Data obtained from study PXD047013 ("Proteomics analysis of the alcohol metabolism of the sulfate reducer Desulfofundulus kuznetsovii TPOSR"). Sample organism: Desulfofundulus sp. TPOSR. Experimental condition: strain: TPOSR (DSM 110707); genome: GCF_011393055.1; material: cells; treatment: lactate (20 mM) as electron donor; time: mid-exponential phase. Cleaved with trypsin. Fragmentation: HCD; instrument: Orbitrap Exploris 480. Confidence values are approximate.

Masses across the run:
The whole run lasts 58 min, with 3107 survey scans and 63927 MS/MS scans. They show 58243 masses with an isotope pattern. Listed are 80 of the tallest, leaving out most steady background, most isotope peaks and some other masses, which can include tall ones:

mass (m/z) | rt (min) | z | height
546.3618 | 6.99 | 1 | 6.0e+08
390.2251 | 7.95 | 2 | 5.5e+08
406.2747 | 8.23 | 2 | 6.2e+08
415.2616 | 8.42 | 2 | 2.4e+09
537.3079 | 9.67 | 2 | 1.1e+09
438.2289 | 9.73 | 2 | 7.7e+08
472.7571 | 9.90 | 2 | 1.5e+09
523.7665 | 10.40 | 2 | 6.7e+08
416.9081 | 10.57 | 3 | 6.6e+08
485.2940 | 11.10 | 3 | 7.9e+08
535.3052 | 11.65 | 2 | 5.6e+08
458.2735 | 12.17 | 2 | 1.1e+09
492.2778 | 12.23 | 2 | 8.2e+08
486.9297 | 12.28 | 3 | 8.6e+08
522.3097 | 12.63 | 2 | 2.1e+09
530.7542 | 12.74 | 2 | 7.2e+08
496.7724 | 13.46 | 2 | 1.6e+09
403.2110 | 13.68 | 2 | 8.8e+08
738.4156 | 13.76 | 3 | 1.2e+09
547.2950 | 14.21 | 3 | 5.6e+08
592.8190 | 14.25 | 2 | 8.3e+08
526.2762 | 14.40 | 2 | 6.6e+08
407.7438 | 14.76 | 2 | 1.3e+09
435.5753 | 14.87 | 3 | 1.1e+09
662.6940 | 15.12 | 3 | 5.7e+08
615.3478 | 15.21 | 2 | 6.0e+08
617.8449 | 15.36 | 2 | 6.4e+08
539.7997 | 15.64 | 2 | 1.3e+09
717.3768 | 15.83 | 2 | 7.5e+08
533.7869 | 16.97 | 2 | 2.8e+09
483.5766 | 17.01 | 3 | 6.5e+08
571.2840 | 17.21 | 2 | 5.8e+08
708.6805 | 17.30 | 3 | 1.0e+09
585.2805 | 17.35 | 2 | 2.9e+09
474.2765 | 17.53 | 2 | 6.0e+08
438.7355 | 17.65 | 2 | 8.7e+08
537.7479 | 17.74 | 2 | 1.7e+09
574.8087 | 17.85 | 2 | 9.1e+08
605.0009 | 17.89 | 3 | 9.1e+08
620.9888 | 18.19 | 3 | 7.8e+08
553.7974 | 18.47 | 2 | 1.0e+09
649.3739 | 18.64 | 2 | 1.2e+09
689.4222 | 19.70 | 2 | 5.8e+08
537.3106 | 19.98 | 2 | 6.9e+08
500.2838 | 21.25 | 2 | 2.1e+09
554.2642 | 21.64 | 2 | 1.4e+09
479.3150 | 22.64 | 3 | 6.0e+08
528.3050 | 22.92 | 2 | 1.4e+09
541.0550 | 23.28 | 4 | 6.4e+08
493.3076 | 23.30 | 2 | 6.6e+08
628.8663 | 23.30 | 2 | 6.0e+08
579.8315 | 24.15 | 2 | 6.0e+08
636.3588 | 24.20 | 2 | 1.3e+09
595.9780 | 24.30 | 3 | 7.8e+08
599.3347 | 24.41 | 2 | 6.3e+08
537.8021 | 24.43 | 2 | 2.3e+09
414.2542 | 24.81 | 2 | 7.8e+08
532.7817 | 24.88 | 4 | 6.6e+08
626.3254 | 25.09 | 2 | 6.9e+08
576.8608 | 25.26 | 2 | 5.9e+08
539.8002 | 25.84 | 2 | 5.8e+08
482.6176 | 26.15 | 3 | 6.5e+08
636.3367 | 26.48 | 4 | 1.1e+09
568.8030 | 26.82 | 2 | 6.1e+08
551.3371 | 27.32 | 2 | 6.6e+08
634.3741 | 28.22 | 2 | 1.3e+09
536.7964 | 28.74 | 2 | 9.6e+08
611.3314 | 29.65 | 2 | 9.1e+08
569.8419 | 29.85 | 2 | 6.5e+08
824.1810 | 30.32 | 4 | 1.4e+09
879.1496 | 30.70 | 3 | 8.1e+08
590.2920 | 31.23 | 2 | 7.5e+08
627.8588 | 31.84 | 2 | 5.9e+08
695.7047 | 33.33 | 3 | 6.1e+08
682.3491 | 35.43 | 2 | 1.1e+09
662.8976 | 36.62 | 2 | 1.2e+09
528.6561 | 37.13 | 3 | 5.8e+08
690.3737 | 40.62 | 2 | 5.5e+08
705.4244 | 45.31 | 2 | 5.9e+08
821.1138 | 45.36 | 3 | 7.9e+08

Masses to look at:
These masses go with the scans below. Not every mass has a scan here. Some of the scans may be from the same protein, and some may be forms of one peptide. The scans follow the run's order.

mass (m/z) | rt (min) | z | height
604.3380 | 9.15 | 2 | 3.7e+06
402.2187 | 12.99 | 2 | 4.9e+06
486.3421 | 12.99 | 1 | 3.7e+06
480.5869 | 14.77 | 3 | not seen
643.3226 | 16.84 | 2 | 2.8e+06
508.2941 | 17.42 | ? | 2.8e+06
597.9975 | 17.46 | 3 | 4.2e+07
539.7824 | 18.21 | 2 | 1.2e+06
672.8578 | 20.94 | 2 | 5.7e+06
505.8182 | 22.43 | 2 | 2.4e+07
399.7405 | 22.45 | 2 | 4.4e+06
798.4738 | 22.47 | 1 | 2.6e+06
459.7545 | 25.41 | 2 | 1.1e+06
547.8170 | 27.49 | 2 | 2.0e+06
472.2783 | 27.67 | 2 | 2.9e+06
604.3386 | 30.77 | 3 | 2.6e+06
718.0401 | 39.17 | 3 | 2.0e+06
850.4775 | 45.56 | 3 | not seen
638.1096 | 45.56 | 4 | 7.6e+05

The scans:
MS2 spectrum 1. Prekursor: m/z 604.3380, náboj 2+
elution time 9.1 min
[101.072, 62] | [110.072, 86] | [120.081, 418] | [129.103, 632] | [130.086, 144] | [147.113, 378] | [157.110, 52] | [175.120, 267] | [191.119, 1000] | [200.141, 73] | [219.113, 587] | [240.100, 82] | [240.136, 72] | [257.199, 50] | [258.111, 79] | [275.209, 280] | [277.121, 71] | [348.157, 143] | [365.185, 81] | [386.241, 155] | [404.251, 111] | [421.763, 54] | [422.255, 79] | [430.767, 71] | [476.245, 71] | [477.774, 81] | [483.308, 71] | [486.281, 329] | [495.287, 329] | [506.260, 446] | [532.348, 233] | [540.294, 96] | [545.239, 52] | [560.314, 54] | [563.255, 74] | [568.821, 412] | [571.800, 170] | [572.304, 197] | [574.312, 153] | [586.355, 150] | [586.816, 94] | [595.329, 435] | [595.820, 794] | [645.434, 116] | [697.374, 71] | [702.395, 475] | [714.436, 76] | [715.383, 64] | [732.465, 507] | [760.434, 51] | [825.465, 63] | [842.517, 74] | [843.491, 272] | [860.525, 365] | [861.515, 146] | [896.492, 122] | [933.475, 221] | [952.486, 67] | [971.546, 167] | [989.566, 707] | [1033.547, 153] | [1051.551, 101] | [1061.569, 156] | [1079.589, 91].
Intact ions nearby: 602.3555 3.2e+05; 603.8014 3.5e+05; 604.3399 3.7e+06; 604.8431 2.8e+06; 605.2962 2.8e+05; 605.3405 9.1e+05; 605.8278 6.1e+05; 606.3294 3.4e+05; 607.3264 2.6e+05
Annotation: [(101.072, "imm Q"), (120.081, "imm F"), (129.103, "y1-H2O"), (130.086, "y1-NH3"), (147.113, "y1"), (191.119, "a2"), (219.113, "b2"), (240.100, "EQ-H2O internal"), (257.199, "y2-H2O"), (258.111, "EQ internal"), (275.209, "y2"), (277.121, "FE internal"), (348.157, "b3"), (386.241, "y3-H2O"), (404.251, "y3"), (421.763, "y7-H2O²⁺"), (422.255, "y7-NH3²⁺"), (430.767, "y7²⁺"), (486.281, "y8-H2O²⁺"), (495.287, "y8²⁺"), (532.348, "y4"), (545.239, "b5-H2O"), (560.314, "y9-NH3²⁺"), (563.255, "b5"), (568.821, "y9²⁺"), (595.329, "p-H2O²⁺"), (645.434, "y5"), (732.465, "y6"), (842.517, "y7-H2O"), (843.491, "y7-NH3"), (860.525, "y7"), (933.475, "b8"), (989.566, "y8"), (1061.569, "b9")]
Proposed sequence: AFEQSIKEKK
Certainty: 99%

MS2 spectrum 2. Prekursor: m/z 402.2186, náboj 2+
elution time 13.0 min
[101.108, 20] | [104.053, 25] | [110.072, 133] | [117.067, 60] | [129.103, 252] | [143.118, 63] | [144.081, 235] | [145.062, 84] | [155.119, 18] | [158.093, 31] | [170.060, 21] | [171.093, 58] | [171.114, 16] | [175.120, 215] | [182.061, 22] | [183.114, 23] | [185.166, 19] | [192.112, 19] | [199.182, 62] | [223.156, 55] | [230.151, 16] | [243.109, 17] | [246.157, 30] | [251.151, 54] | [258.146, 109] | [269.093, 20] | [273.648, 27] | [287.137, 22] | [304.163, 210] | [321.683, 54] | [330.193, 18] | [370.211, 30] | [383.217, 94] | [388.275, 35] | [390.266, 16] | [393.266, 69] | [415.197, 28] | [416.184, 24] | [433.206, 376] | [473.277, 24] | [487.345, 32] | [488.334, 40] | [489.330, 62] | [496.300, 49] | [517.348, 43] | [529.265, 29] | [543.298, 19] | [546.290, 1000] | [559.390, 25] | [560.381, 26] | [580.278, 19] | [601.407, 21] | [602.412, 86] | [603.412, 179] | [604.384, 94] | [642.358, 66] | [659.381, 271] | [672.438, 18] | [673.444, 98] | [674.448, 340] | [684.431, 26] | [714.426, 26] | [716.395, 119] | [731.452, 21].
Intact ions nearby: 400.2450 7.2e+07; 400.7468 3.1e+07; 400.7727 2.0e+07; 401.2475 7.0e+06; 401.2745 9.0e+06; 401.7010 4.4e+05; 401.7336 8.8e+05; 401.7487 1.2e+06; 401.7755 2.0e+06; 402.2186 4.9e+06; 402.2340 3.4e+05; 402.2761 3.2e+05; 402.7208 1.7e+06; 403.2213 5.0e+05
Annotation: [(117.067, "a2"), (143.118, "GI-CO internal"), (145.062, "b2"), (158.093, "y1-NH3"), (171.114, "GI internal"), (175.120, "y1"), (230.151, "a3"), (258.146, "b3"), (273.648, "y4²⁺"), (287.137, "y2-NH3"), (304.163, "y2"), (330.193, "y5²⁺"), (415.197, "y3-H2O"), (433.206, "y3"), (529.265, "y4-NH3"), (546.290, "y4"), (659.381, "y5"), (716.395, "y6")]
Proposed sequence: SGIIEER
Certainty: 99%

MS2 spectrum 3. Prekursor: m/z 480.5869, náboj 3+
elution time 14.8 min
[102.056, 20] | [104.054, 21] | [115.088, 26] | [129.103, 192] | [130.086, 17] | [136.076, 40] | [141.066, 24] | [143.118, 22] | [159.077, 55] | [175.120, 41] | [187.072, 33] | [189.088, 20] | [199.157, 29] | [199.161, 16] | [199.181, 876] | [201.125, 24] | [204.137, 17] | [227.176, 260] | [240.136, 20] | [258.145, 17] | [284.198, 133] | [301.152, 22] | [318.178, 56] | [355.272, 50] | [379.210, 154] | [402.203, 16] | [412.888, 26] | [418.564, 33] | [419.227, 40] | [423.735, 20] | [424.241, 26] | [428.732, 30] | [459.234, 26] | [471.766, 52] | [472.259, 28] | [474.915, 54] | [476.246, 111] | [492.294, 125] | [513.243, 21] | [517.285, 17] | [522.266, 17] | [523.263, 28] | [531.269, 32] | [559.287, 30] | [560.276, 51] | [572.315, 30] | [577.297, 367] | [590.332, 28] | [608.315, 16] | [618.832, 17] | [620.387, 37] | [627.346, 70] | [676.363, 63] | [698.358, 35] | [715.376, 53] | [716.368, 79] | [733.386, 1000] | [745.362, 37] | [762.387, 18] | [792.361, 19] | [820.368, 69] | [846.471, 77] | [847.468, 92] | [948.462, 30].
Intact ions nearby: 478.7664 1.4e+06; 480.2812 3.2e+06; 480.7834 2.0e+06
Annotation: [(102.056, "imm E"), (136.076, "imm Y"), (159.077, "a2"), (175.120, "y1"), (187.072, "b2"), (379.210, "y3"), (418.564, "y10³⁺"), (474.915, "p-NH3³⁺"), (492.294, "y4"), (522.266, "b9-H2O²⁺"), (531.269, "b9²⁺"), (618.832, "y10-NH3²⁺"), (620.387, "y5"), (627.346, "y10²⁺"), (820.368, "b7"), (948.462, "b8")]
Proposed sequence: GEYREGQKIFGR
Certainty: 90%

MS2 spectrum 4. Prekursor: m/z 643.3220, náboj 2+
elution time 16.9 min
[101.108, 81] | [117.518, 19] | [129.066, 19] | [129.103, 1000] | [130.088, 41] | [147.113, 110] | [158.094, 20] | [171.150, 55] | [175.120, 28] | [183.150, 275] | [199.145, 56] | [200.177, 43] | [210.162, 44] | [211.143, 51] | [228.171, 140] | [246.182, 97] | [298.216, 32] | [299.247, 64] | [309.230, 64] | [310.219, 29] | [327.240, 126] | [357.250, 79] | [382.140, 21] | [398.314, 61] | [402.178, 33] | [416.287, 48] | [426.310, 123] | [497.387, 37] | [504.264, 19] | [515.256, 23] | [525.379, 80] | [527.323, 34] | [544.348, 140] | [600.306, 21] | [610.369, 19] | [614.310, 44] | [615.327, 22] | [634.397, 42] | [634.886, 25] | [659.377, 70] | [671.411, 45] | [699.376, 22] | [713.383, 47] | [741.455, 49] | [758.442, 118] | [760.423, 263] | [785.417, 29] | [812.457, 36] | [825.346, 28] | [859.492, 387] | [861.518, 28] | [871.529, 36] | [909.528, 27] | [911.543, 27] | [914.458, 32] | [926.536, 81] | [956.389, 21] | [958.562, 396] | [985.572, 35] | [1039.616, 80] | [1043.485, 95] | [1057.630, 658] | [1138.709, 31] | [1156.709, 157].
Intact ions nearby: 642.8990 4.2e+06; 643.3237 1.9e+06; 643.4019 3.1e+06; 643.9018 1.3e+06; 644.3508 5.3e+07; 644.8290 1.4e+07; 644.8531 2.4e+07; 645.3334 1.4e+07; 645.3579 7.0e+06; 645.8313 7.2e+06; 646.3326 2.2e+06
Annotation: no assignments
Proposed sequence: none found

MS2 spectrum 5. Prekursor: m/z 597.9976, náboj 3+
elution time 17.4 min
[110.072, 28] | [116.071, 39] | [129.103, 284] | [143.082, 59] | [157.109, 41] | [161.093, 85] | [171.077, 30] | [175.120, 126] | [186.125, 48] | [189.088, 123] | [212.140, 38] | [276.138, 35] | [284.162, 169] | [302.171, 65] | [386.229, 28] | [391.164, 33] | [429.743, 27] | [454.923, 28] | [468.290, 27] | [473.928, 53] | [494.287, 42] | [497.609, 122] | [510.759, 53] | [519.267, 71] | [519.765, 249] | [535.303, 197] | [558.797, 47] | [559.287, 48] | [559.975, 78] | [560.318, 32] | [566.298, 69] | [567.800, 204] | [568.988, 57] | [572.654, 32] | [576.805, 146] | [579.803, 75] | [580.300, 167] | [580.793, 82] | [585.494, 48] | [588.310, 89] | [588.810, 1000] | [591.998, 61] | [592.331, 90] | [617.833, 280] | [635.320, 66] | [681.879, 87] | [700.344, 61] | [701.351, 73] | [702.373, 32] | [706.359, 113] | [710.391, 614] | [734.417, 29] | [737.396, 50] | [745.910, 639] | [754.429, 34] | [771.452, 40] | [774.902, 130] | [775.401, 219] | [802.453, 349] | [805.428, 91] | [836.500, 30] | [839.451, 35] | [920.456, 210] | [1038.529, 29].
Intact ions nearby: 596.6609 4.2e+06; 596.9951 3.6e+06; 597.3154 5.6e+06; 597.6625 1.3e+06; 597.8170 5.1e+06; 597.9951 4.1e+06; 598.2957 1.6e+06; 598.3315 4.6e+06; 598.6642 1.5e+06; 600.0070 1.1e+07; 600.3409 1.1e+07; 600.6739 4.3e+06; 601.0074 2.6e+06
Annotation: [(157.109, "y1-H2O"), (161.093, "a2"), (171.077, "b2-H2O"), (175.120, "y1"), (189.088, "b2"), (284.162, "b3-H2O"), (302.171, "b3"), (386.229, "y6²⁺"), (429.743, "y7²⁺"), (497.609, "y13³⁺"), (535.303, "y14³⁺"), (568.988, "y15³⁺"), (591.998, "p-H2O³⁺"), (592.331, "p-H2O³⁺ iso1"), (617.833, "y10²⁺"), (681.879, "y11²⁺"), (710.391, "y12²⁺"), (737.396, "y13-NH3²⁺"), (745.910, "y13²⁺"), (754.429, "y6-NH3"), (771.452, "y6"), (802.453, "y14²⁺")]
Proposed sequence: STLAGKYNVSPETIRR
Certainty: 99%

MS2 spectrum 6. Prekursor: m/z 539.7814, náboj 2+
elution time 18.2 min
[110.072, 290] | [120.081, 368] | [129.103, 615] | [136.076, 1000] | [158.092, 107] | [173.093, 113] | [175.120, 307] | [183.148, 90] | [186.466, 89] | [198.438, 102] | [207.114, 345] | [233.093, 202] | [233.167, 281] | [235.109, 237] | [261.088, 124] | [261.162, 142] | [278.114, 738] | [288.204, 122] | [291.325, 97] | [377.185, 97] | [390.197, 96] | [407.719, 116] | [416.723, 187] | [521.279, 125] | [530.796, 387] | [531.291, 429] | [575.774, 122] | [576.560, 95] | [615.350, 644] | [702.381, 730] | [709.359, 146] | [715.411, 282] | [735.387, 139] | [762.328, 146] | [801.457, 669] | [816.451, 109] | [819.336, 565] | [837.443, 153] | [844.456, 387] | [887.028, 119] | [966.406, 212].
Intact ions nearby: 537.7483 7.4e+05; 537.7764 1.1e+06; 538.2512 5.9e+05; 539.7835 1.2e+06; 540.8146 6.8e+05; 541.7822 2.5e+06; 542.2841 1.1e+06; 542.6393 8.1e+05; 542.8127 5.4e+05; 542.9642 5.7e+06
Annotation: [(136.076, "imm Y"), (158.092, "y1-NH3"), (175.120, "y1"), (261.088, "b2-NH3"), (278.114, "b2"), (288.204, "y2"), (377.185, "b3"), (615.350, "y5"), (702.381, "y6"), (801.457, "y7")]
Proposed sequence: YNVSPETIR
Certainty: 99%

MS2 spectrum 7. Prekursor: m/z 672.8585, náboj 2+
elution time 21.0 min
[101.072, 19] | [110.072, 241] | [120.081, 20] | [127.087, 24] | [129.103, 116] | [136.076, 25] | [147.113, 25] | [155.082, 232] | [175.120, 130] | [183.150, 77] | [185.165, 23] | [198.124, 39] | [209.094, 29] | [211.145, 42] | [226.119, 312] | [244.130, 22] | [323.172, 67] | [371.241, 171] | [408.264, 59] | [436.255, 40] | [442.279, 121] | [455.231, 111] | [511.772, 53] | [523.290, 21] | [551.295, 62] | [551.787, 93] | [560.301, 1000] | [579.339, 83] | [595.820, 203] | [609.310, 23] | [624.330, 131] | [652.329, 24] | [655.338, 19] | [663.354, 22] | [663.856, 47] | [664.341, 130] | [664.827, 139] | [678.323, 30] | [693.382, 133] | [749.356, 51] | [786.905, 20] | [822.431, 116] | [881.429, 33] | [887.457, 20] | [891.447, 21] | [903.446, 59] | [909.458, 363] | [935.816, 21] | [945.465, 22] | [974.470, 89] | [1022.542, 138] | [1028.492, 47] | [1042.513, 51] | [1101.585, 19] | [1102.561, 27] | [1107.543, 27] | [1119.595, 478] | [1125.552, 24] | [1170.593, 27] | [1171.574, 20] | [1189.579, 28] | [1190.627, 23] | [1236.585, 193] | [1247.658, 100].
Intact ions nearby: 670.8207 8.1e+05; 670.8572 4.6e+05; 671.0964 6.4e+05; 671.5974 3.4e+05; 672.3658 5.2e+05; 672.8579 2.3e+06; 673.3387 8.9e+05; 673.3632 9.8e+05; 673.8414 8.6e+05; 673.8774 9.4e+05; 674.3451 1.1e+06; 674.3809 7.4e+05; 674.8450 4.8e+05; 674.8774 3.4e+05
Annotation: no assignments
Proposed sequence: unknown

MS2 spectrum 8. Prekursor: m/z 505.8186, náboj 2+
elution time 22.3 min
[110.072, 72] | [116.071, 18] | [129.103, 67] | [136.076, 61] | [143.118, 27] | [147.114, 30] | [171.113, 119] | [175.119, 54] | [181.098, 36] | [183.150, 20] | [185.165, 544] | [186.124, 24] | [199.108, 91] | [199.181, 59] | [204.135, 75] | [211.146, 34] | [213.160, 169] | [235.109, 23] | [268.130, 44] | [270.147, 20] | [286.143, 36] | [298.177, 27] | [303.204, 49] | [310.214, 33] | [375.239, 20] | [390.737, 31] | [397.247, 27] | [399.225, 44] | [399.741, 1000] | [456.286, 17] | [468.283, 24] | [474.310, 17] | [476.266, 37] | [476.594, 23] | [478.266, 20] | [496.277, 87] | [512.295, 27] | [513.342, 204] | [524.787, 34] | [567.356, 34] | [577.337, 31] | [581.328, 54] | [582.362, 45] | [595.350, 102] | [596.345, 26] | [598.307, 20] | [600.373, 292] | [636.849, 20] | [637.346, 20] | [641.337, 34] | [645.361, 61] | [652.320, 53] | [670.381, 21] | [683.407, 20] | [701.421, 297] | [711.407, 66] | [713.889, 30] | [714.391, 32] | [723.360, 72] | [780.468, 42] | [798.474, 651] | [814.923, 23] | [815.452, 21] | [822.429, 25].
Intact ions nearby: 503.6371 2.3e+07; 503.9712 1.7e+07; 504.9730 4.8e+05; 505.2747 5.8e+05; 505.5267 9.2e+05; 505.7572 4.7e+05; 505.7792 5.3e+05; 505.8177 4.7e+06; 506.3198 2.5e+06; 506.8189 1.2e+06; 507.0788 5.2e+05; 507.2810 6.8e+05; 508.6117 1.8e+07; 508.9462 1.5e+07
Annotation: [(129.103, "y1-H2O"), (147.114, "y1"), (171.113, "PT-CO internal"), (181.098, "PT-H2O internal"), (183.150, "LP-CO internal"), (185.165, "a2"), (186.124, "y2-H2O"), (199.108, "PT internal"), (204.135, "y2"), (211.146, "LP internal"), (213.160, "b2"), (268.130, "PTS-H2O internal"), (286.143, "PTS internal"), (298.177, "SPL internal"), (303.204, "y3"), (310.214, "b3"), (390.737, "y8-H2O²⁺"), (397.247, "SPLV internal"), (399.225, "LPTS internal"), (399.741, "y8²⁺"), (456.286, "y9²⁺"), (496.277, "PTSPL internal"), (513.342, "y5"), (577.337, "b6-H2O"), (582.362, "y6-H2O"), (595.350, "b6"), (600.373, "y6"), (683.407, "y7-H2O"), (701.421, "y7"), (780.468, "y8-H2O"), (798.474, "y8")]
Proposed sequence: VLPTSPLVGK
Certainty: 99%

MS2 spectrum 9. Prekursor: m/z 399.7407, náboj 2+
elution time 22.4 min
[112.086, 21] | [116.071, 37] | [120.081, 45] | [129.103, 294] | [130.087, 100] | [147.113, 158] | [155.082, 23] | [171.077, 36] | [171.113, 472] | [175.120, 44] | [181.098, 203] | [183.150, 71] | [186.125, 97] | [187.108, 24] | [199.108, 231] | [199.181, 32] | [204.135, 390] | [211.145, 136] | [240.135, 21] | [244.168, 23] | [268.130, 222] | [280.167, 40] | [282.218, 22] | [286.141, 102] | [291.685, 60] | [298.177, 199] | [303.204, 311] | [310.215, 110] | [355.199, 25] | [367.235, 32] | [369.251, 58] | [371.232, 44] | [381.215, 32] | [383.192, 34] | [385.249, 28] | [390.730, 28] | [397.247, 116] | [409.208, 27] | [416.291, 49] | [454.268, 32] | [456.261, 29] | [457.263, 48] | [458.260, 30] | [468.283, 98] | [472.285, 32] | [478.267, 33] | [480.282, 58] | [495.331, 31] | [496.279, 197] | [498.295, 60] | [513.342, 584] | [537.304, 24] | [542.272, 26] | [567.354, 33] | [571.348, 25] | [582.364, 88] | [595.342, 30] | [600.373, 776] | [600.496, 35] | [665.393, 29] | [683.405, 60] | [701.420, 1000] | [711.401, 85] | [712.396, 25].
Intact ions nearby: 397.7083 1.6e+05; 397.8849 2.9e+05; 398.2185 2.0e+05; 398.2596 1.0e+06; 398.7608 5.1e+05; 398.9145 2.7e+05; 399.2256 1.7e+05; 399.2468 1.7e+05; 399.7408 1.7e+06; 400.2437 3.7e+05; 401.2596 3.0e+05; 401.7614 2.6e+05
Against scan 8, this peptide measures about 212.16 Da lighter. The two peak together, so the shorter may have broken off the longer in the ion source. Recurring here: that scan's y1, y2, y3, y5, y6 and y7. Shifted by that mass: scan 8's b6 to 383.192 (b4 here).
Annotation: [(129.103, "y1-H2O"), (130.087, "y1-NH3"), (147.113, "y1"), (171.113, "a2"), (181.098, "b2-H2O"), (183.150, "PL-CO internal"), (186.125, "y2-H2O"), (187.108, "y2-NH3"), (199.108, "b2"), (204.135, "y2"), (211.145, "PL internal"), (268.130, "b3-H2O"), (280.167, "SPL-H2O internal"), (286.141, "b3"), (291.685, "y6-H2O²⁺"), (298.177, "SPL internal"), (303.204, "y3"), (310.215, "PLV internal"), (355.199, "a4"), (367.235, "PLVG internal"), (383.192, "b4"), (397.247, "SPLV internal"), (416.291, "y4"), (468.283, "a5"), (478.267, "b5-H2O"), (496.279, "b5"), (513.342, "y5"), (567.354, "a6"), (582.364, "y6-H2O"), (595.342, "b6"), (600.373, "y6"), (683.405, "y7-H2O"), (701.420, "y7")]
Proposed sequence: PTSPLVGK
Certainty: 99%

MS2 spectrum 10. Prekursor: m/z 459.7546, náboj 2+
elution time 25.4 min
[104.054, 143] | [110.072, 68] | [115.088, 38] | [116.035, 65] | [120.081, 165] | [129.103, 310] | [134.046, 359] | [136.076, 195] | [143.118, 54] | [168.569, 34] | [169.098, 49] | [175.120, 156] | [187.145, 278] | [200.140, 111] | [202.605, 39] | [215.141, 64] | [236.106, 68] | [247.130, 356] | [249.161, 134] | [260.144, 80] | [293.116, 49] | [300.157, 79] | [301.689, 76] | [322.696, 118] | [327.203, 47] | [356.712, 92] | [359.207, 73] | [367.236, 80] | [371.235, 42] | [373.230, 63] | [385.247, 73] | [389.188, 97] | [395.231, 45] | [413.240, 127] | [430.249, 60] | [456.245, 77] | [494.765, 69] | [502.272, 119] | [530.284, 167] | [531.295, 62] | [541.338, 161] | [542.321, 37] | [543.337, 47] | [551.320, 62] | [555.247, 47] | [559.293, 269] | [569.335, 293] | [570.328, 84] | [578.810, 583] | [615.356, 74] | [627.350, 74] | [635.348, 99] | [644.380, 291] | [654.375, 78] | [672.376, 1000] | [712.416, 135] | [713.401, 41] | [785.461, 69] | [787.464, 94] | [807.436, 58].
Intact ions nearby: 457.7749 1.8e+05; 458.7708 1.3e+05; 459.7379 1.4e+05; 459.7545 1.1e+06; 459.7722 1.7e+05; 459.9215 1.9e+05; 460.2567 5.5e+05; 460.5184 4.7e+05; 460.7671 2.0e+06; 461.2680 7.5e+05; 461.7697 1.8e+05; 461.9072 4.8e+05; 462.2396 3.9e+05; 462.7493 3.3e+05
Annotation: [(104.054, "imm M"), (116.035, "y1-H2O"), (134.046, "y1"), (247.130, "y2"), (260.144, "b2"), (300.157, "ELG internal"), (389.188, "b3"), (413.240, "ELGI internal"), (502.272, "b4"), (531.295, "a5"), (559.293, "b5"), (644.380, "a6"), (654.375, "b6-H2O"), (672.376, "b6"), (785.461, "b7"), (787.464, "y7")]
Proposed sequence: MKELGIID
Certainty: 99%

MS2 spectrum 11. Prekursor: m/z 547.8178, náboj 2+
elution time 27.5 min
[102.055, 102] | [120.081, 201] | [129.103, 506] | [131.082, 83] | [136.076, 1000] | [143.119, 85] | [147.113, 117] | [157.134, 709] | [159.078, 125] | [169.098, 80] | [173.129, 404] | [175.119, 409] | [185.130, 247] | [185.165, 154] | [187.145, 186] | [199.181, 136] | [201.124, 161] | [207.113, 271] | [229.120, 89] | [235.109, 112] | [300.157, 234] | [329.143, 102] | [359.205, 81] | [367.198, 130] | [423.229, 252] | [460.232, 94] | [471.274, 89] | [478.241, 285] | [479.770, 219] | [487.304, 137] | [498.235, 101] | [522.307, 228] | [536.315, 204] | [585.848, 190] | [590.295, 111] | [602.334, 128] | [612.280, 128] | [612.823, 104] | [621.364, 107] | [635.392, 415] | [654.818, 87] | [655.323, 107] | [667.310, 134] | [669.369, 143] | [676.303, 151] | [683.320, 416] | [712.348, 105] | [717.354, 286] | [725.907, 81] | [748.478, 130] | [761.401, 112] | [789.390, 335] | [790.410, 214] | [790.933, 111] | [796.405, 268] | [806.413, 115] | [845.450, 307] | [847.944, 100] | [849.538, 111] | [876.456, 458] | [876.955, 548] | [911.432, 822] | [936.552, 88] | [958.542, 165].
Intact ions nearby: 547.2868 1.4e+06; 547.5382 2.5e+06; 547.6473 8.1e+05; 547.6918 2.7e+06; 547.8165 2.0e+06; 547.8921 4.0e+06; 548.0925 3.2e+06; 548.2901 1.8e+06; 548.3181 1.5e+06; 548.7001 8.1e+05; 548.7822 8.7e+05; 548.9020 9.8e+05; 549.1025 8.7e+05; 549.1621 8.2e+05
Annotation: [(131.082, "a2"), (136.076, "imm Y"), (159.078, "b2"), (175.119, "y1"), (329.143, "b4-H2O"), (522.307, "y4"), (635.392, "y5"), (748.478, "y6"), (849.538, "y7"), (936.552, "y8")]
Proposed sequence: TGSTILAIYR
Certainty: 99%
Probable co-eluting peptide: RPDGSYIKFDENAAVIIKDDKSPR (5+, m/z 547.69): y3 359.205, y4 487.304, y5 602.334, y6 717.354, b7 789.390, y7 845.450, y8 958.542

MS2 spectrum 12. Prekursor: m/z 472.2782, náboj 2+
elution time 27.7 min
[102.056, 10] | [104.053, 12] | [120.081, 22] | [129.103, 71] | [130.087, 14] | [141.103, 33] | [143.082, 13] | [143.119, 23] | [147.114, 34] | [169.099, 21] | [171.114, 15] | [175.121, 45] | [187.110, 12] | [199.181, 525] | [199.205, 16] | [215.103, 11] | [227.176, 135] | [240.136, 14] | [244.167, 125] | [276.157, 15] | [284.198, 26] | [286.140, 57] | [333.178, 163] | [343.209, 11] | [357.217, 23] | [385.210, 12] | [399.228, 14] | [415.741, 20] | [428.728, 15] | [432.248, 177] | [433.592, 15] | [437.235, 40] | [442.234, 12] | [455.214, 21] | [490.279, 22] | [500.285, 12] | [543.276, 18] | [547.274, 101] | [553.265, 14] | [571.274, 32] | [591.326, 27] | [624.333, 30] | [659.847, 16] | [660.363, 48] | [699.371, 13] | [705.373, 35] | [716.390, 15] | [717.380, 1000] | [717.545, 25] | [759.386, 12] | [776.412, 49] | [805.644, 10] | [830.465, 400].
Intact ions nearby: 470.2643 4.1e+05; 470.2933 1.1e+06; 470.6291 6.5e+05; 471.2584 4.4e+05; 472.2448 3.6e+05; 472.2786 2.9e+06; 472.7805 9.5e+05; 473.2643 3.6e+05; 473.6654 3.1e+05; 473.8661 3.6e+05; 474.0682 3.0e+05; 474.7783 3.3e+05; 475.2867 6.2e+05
Annotation: [(102.056, "imm E"), (129.103, "y1-H2O"), (130.087, "y1-NH3"), (143.119, "LG-CO internal"), (147.114, "y1"), (171.114, "LG internal"), (187.110, "DV-CO internal"), (199.181, "a2"), (215.103, "DV internal"), (227.176, "b2"), (276.157, "y2"), (284.198, "b3"), (286.140, "GLD internal"), (333.178, "y3"), (385.210, "GLDV internal"), (399.228, "LGLD internal"), (415.741, "y8²⁺"), (432.248, "y4"), (547.274, "y5"), (660.363, "y6"), (699.371, "y7-H2O"), (717.380, "y7"), (830.465, "y8")]
Proposed sequence: ILGLDVGEK
Certainty: 99%

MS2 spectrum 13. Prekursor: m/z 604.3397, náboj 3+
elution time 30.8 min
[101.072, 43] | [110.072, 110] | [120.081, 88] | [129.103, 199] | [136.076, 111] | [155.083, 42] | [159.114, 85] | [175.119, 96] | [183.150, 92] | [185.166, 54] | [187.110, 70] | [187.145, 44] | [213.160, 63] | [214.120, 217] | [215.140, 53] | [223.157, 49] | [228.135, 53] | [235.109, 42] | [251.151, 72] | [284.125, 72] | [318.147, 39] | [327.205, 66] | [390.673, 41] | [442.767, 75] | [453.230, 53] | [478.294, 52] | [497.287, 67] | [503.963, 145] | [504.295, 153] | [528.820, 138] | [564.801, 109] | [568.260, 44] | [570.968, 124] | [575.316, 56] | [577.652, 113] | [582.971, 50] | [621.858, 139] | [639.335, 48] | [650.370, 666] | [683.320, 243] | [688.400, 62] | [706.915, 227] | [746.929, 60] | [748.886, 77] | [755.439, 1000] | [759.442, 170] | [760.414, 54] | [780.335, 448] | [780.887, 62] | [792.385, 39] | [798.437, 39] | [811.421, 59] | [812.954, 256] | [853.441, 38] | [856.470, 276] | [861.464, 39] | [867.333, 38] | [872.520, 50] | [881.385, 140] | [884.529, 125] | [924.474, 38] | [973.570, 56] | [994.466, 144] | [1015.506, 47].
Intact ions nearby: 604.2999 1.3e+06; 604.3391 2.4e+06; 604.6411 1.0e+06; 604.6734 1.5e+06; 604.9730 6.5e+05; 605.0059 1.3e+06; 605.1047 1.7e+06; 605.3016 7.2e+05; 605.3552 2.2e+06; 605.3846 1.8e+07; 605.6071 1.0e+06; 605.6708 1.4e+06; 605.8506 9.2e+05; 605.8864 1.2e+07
Annotation: [(101.072, "imm Q"), (159.114, "a2"), (175.119, "y1"), (185.166, "VI-CO internal"), (187.110, "b2"), (213.160, "VI internal"), (214.120, "GVG internal"), (284.125, "b3-H2O"), (478.294, "y9²⁺"), (503.963, "y14³⁺"), (504.295, "y14³⁺ iso1"), (528.820, "y10²⁺"), (621.858, "y11²⁺"), (650.370, "y12²⁺"), (706.915, "y13²⁺"), (746.929, "y14-NH3²⁺"), (755.439, "y14²⁺"), (812.954, "y15²⁺"), (856.470, "y16²⁺")]
Proposed sequence: VSDPLGWTAQGVGVIRR
Certainty: 99%

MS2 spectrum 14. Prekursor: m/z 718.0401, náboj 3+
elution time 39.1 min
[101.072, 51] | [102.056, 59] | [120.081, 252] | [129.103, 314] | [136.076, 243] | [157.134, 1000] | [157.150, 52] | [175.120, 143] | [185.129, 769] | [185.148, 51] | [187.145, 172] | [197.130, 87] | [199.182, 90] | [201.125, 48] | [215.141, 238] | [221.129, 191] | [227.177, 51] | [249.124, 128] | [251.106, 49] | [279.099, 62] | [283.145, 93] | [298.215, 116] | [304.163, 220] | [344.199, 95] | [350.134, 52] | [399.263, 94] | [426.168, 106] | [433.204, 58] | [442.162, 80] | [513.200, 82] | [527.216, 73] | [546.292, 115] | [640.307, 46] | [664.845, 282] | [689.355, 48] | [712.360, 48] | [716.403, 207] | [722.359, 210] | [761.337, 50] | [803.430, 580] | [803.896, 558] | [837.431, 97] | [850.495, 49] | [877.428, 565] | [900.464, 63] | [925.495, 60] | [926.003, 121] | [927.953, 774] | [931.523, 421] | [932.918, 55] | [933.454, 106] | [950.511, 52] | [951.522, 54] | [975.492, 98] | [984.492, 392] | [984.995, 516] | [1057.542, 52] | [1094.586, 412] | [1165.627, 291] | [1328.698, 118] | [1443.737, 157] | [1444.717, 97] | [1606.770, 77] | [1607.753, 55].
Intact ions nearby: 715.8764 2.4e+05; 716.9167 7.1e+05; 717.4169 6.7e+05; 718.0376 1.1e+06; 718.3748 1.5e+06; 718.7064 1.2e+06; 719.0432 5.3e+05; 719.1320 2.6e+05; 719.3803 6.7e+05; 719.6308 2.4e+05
Against scan 2, this peptide measures about 1348.68 Da heavier. Recurring here: scan 2's y1, y2, y3, y4 and y6.
Annotation: [(102.056, "imm E"), (120.081, "imm F"), (136.076, "imm Y"), (157.134, "a2"), (175.120, "y1"), (185.129, "b2"), (187.145, "LT-CO internal"), (197.130, "LT-H2O internal"), (199.182, "LL-CO internal"), (215.141, "LT internal"), (221.129, "TF-CO internal"), (227.177, "LL internal"), (249.124, "TF internal"), (251.106, "YD-CO internal"), (279.099, "YD internal"), (298.215, "b3"), (304.163, "y2"), (350.134, "DYA internal"), (399.263, "b4"), (426.168, "FYD internal"), (433.204, "y3"), (442.162, "YDY internal"), (513.200, "YDYA internal"), (527.216, "TFYD internal"), (546.292, "y4"), (664.845, "y11²⁺"), (712.360, "p-NH3³⁺"), (716.403, "y6"), (722.359, "y12²⁺"), (803.430, "y7"), (877.428, "y14²⁺"), (927.953, "y15²⁺"), (931.523, "y8"), (975.492, "y16-H2O²⁺"), (984.492, "y16²⁺"), (984.995, "y16²⁺ iso1"), (1094.586, "y9"), (1165.627, "y10"), (1328.698, "y11"), (1443.737, "y12"), (1606.770, "y13")]
Proposed sequence: ALLTFYDYAYKSGIIEER
Certainty: 99%

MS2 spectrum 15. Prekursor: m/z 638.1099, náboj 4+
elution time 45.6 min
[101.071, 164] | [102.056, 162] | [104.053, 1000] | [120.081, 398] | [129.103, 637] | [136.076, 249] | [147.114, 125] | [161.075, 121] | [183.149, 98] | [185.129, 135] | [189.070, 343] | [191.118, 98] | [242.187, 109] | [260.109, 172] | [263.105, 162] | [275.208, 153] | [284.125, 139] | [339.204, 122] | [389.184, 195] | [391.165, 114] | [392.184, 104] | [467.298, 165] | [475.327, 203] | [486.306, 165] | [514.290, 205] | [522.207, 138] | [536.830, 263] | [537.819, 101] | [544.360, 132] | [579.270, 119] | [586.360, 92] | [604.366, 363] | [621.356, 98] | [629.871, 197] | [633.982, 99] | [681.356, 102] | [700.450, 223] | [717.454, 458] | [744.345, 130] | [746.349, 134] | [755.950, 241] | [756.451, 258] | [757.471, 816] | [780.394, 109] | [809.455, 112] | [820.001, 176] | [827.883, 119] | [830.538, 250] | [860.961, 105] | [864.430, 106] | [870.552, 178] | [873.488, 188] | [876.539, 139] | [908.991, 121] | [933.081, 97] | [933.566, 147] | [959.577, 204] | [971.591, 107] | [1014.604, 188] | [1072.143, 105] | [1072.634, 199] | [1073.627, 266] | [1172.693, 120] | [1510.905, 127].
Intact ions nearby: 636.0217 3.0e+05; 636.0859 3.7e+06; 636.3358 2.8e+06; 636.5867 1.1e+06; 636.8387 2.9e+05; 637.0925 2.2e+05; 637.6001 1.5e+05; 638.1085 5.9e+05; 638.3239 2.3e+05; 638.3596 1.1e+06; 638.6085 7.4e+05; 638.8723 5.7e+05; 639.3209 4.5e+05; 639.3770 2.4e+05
Annotation: [(101.071, "imm Q"), (102.056, "imm E"), (104.053, "imm M"), (120.081, "imm F"), (129.103, "y1-H2O"), (136.076, "imm Y"), (147.114, "y1"), (161.075, "a2"), (189.070, "b2"), (242.187, "LK internal"), (260.109, "b3"), (263.105, "FD internal"), (275.208, "y2"), (339.204, "PLQ internal"), (391.165, "GAFD internal"), (392.184, "DYL internal"), (467.298, "KPLQ internal"), (475.327, "y4"), (522.207, "b5"), (586.360, "y5-H2O"), (604.366, "y5"), (681.356, "PLQIND internal"), (717.454, "y6"), (755.950, "y13²⁺"), (756.451, "y13²⁺ iso1"), (820.001, "y14²⁺"), (830.538, "y7"), (876.539, "y15²⁺"), (933.081, "y16²⁺"), (1014.604, "y17²⁺"), (1072.143, "y18²⁺"), (1172.693, "y10"), (1510.905, "y13")]
Proposed sequence: MGAFDYLLKPLQINDLIETVKK
Certainty: 99%

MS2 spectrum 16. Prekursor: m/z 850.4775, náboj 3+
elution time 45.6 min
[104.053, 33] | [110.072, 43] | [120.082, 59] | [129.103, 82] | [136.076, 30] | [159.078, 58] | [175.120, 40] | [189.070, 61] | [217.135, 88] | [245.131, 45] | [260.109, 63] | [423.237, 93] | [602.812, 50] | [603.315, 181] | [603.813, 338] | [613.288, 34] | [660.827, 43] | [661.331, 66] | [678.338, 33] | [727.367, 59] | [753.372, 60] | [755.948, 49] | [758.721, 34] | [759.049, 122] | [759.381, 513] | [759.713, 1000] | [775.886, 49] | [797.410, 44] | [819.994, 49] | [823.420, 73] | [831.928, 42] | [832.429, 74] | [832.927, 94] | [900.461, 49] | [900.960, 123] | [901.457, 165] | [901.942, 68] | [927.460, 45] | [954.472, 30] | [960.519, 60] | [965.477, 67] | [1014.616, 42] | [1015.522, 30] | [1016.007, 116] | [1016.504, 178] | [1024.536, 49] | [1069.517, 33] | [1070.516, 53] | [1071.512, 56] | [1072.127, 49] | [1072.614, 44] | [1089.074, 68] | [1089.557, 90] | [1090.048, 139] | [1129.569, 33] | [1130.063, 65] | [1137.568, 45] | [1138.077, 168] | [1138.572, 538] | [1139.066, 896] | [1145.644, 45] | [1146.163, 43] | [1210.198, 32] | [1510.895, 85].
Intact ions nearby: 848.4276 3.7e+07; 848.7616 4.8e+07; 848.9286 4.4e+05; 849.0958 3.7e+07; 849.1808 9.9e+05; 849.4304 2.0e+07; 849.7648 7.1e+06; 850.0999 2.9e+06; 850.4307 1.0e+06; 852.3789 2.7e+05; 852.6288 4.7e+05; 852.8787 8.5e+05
The same neutral mass as scan 15, at another charge and at about the same time. The peaks in common include scan 15's b2, b3, y13, y13²⁺, y14²⁺, y17²⁺ and y18²⁺.
Annotation: [(104.053, "imm M"), (120.082, "imm F"), (129.103, "y1-H2O"), (136.076, "imm Y"), (189.070, "b2"), (260.109, "b3"), (755.948, "y13²⁺"), (819.994, "y14²⁺"), (1014.616, "y17²⁺"), (1072.127, "y18²⁺"), (1510.895, "y13")]
Proposed sequence: MGAFDYLLKPLQINDLIETVKK
Certainty: 90%

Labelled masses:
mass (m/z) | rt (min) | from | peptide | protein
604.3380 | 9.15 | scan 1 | AFEQSIKEKK | Probable membrane transporter protein (A0A1M6AHI6)
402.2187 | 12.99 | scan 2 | SGIIEER | mqnA
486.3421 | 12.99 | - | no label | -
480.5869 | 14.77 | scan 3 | GEYREGQKIFGR | Regulatory protein, gntR family (A0A1M6KF79)
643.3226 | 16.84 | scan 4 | no label | -
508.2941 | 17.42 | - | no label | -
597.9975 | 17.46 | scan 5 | STLAGKYNVSPETIRR | Regulatory protein, gntR family (A0A1M6KF79)
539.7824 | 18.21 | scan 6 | YNVSPETIR | Regulatory protein, gntR family (A0A1M6KF79)
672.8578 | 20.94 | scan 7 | no label | -
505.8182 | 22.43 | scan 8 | VLPTSPLVGK | Regulatory protein, gntR family (A0A1M6KF79)
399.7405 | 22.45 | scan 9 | PTSPLVGK | Regulatory protein, gntR family (A0A1M6KF79)
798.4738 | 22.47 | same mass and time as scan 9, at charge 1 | PTSPLVGK | Regulatory protein, gntR family (A0A1M6KF79)
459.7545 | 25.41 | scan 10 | MKELGIID | Stage 0 sporulation protein A homolog (A0A1M6APD8)
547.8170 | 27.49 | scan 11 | TGSTILAIYR | Regulatory protein, gntR family (A0A1M6KF79)
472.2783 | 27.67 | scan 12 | ILGLDVGEK | Putative pre-16S rRNA nuclease (A0A1M6ICR1)
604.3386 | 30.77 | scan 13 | VSDPLGWTAQGVGVIRR | Putative pre-16S rRNA nuclease (A0A1M6ICR1)
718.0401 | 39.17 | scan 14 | ALLTFYDYAYKSGIIEER | mqnA
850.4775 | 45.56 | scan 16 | MGAFDYLLKPLQINDLIETVKK | Stage 0 sporulation protein A homolog (A0A1M6APD8)
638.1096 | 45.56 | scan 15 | MGAFDYLLKPLQINDLIETVKK | Stage 0 sporulation protein A homolog (A0A1M6APD8)

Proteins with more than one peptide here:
- Scans 2 and 14: 2 peptides of Chorismate dehydratase (mqnA, A0A1M6J657, Desulfofundulus thermosubterraneus). These scans cover residues 254-271 of its 284 residues.
- Scans 3, 5, 6, 8, 9 and 11: 6 peptides of Regulatory protein, gntR family (SAMN02745219_02865, A0A1M6KF79, Desulfofundulus thermosubterraneus). These scans cover residues 26-53, 140-149 and 160-169 of its 212 residues.
- Scans 10, 15 and 16: 2 peptides of Stage 0 sporulation protein A homolog (SAMN02745219_00223, A0A1M6APD8, Desulfofundulus thermosubterraneus). These scans cover residues 95-116 and 446-453 of its 453 residues.
- Scans 12 and 13: 2 peptides of Putative pre-16S rRNA nuclease (SAMN02745219_02279, A0A1M6ICR1, Desulfofundulus thermosubterraneus). These scans cover residues 5-13 and 19-35 of its 147 residues.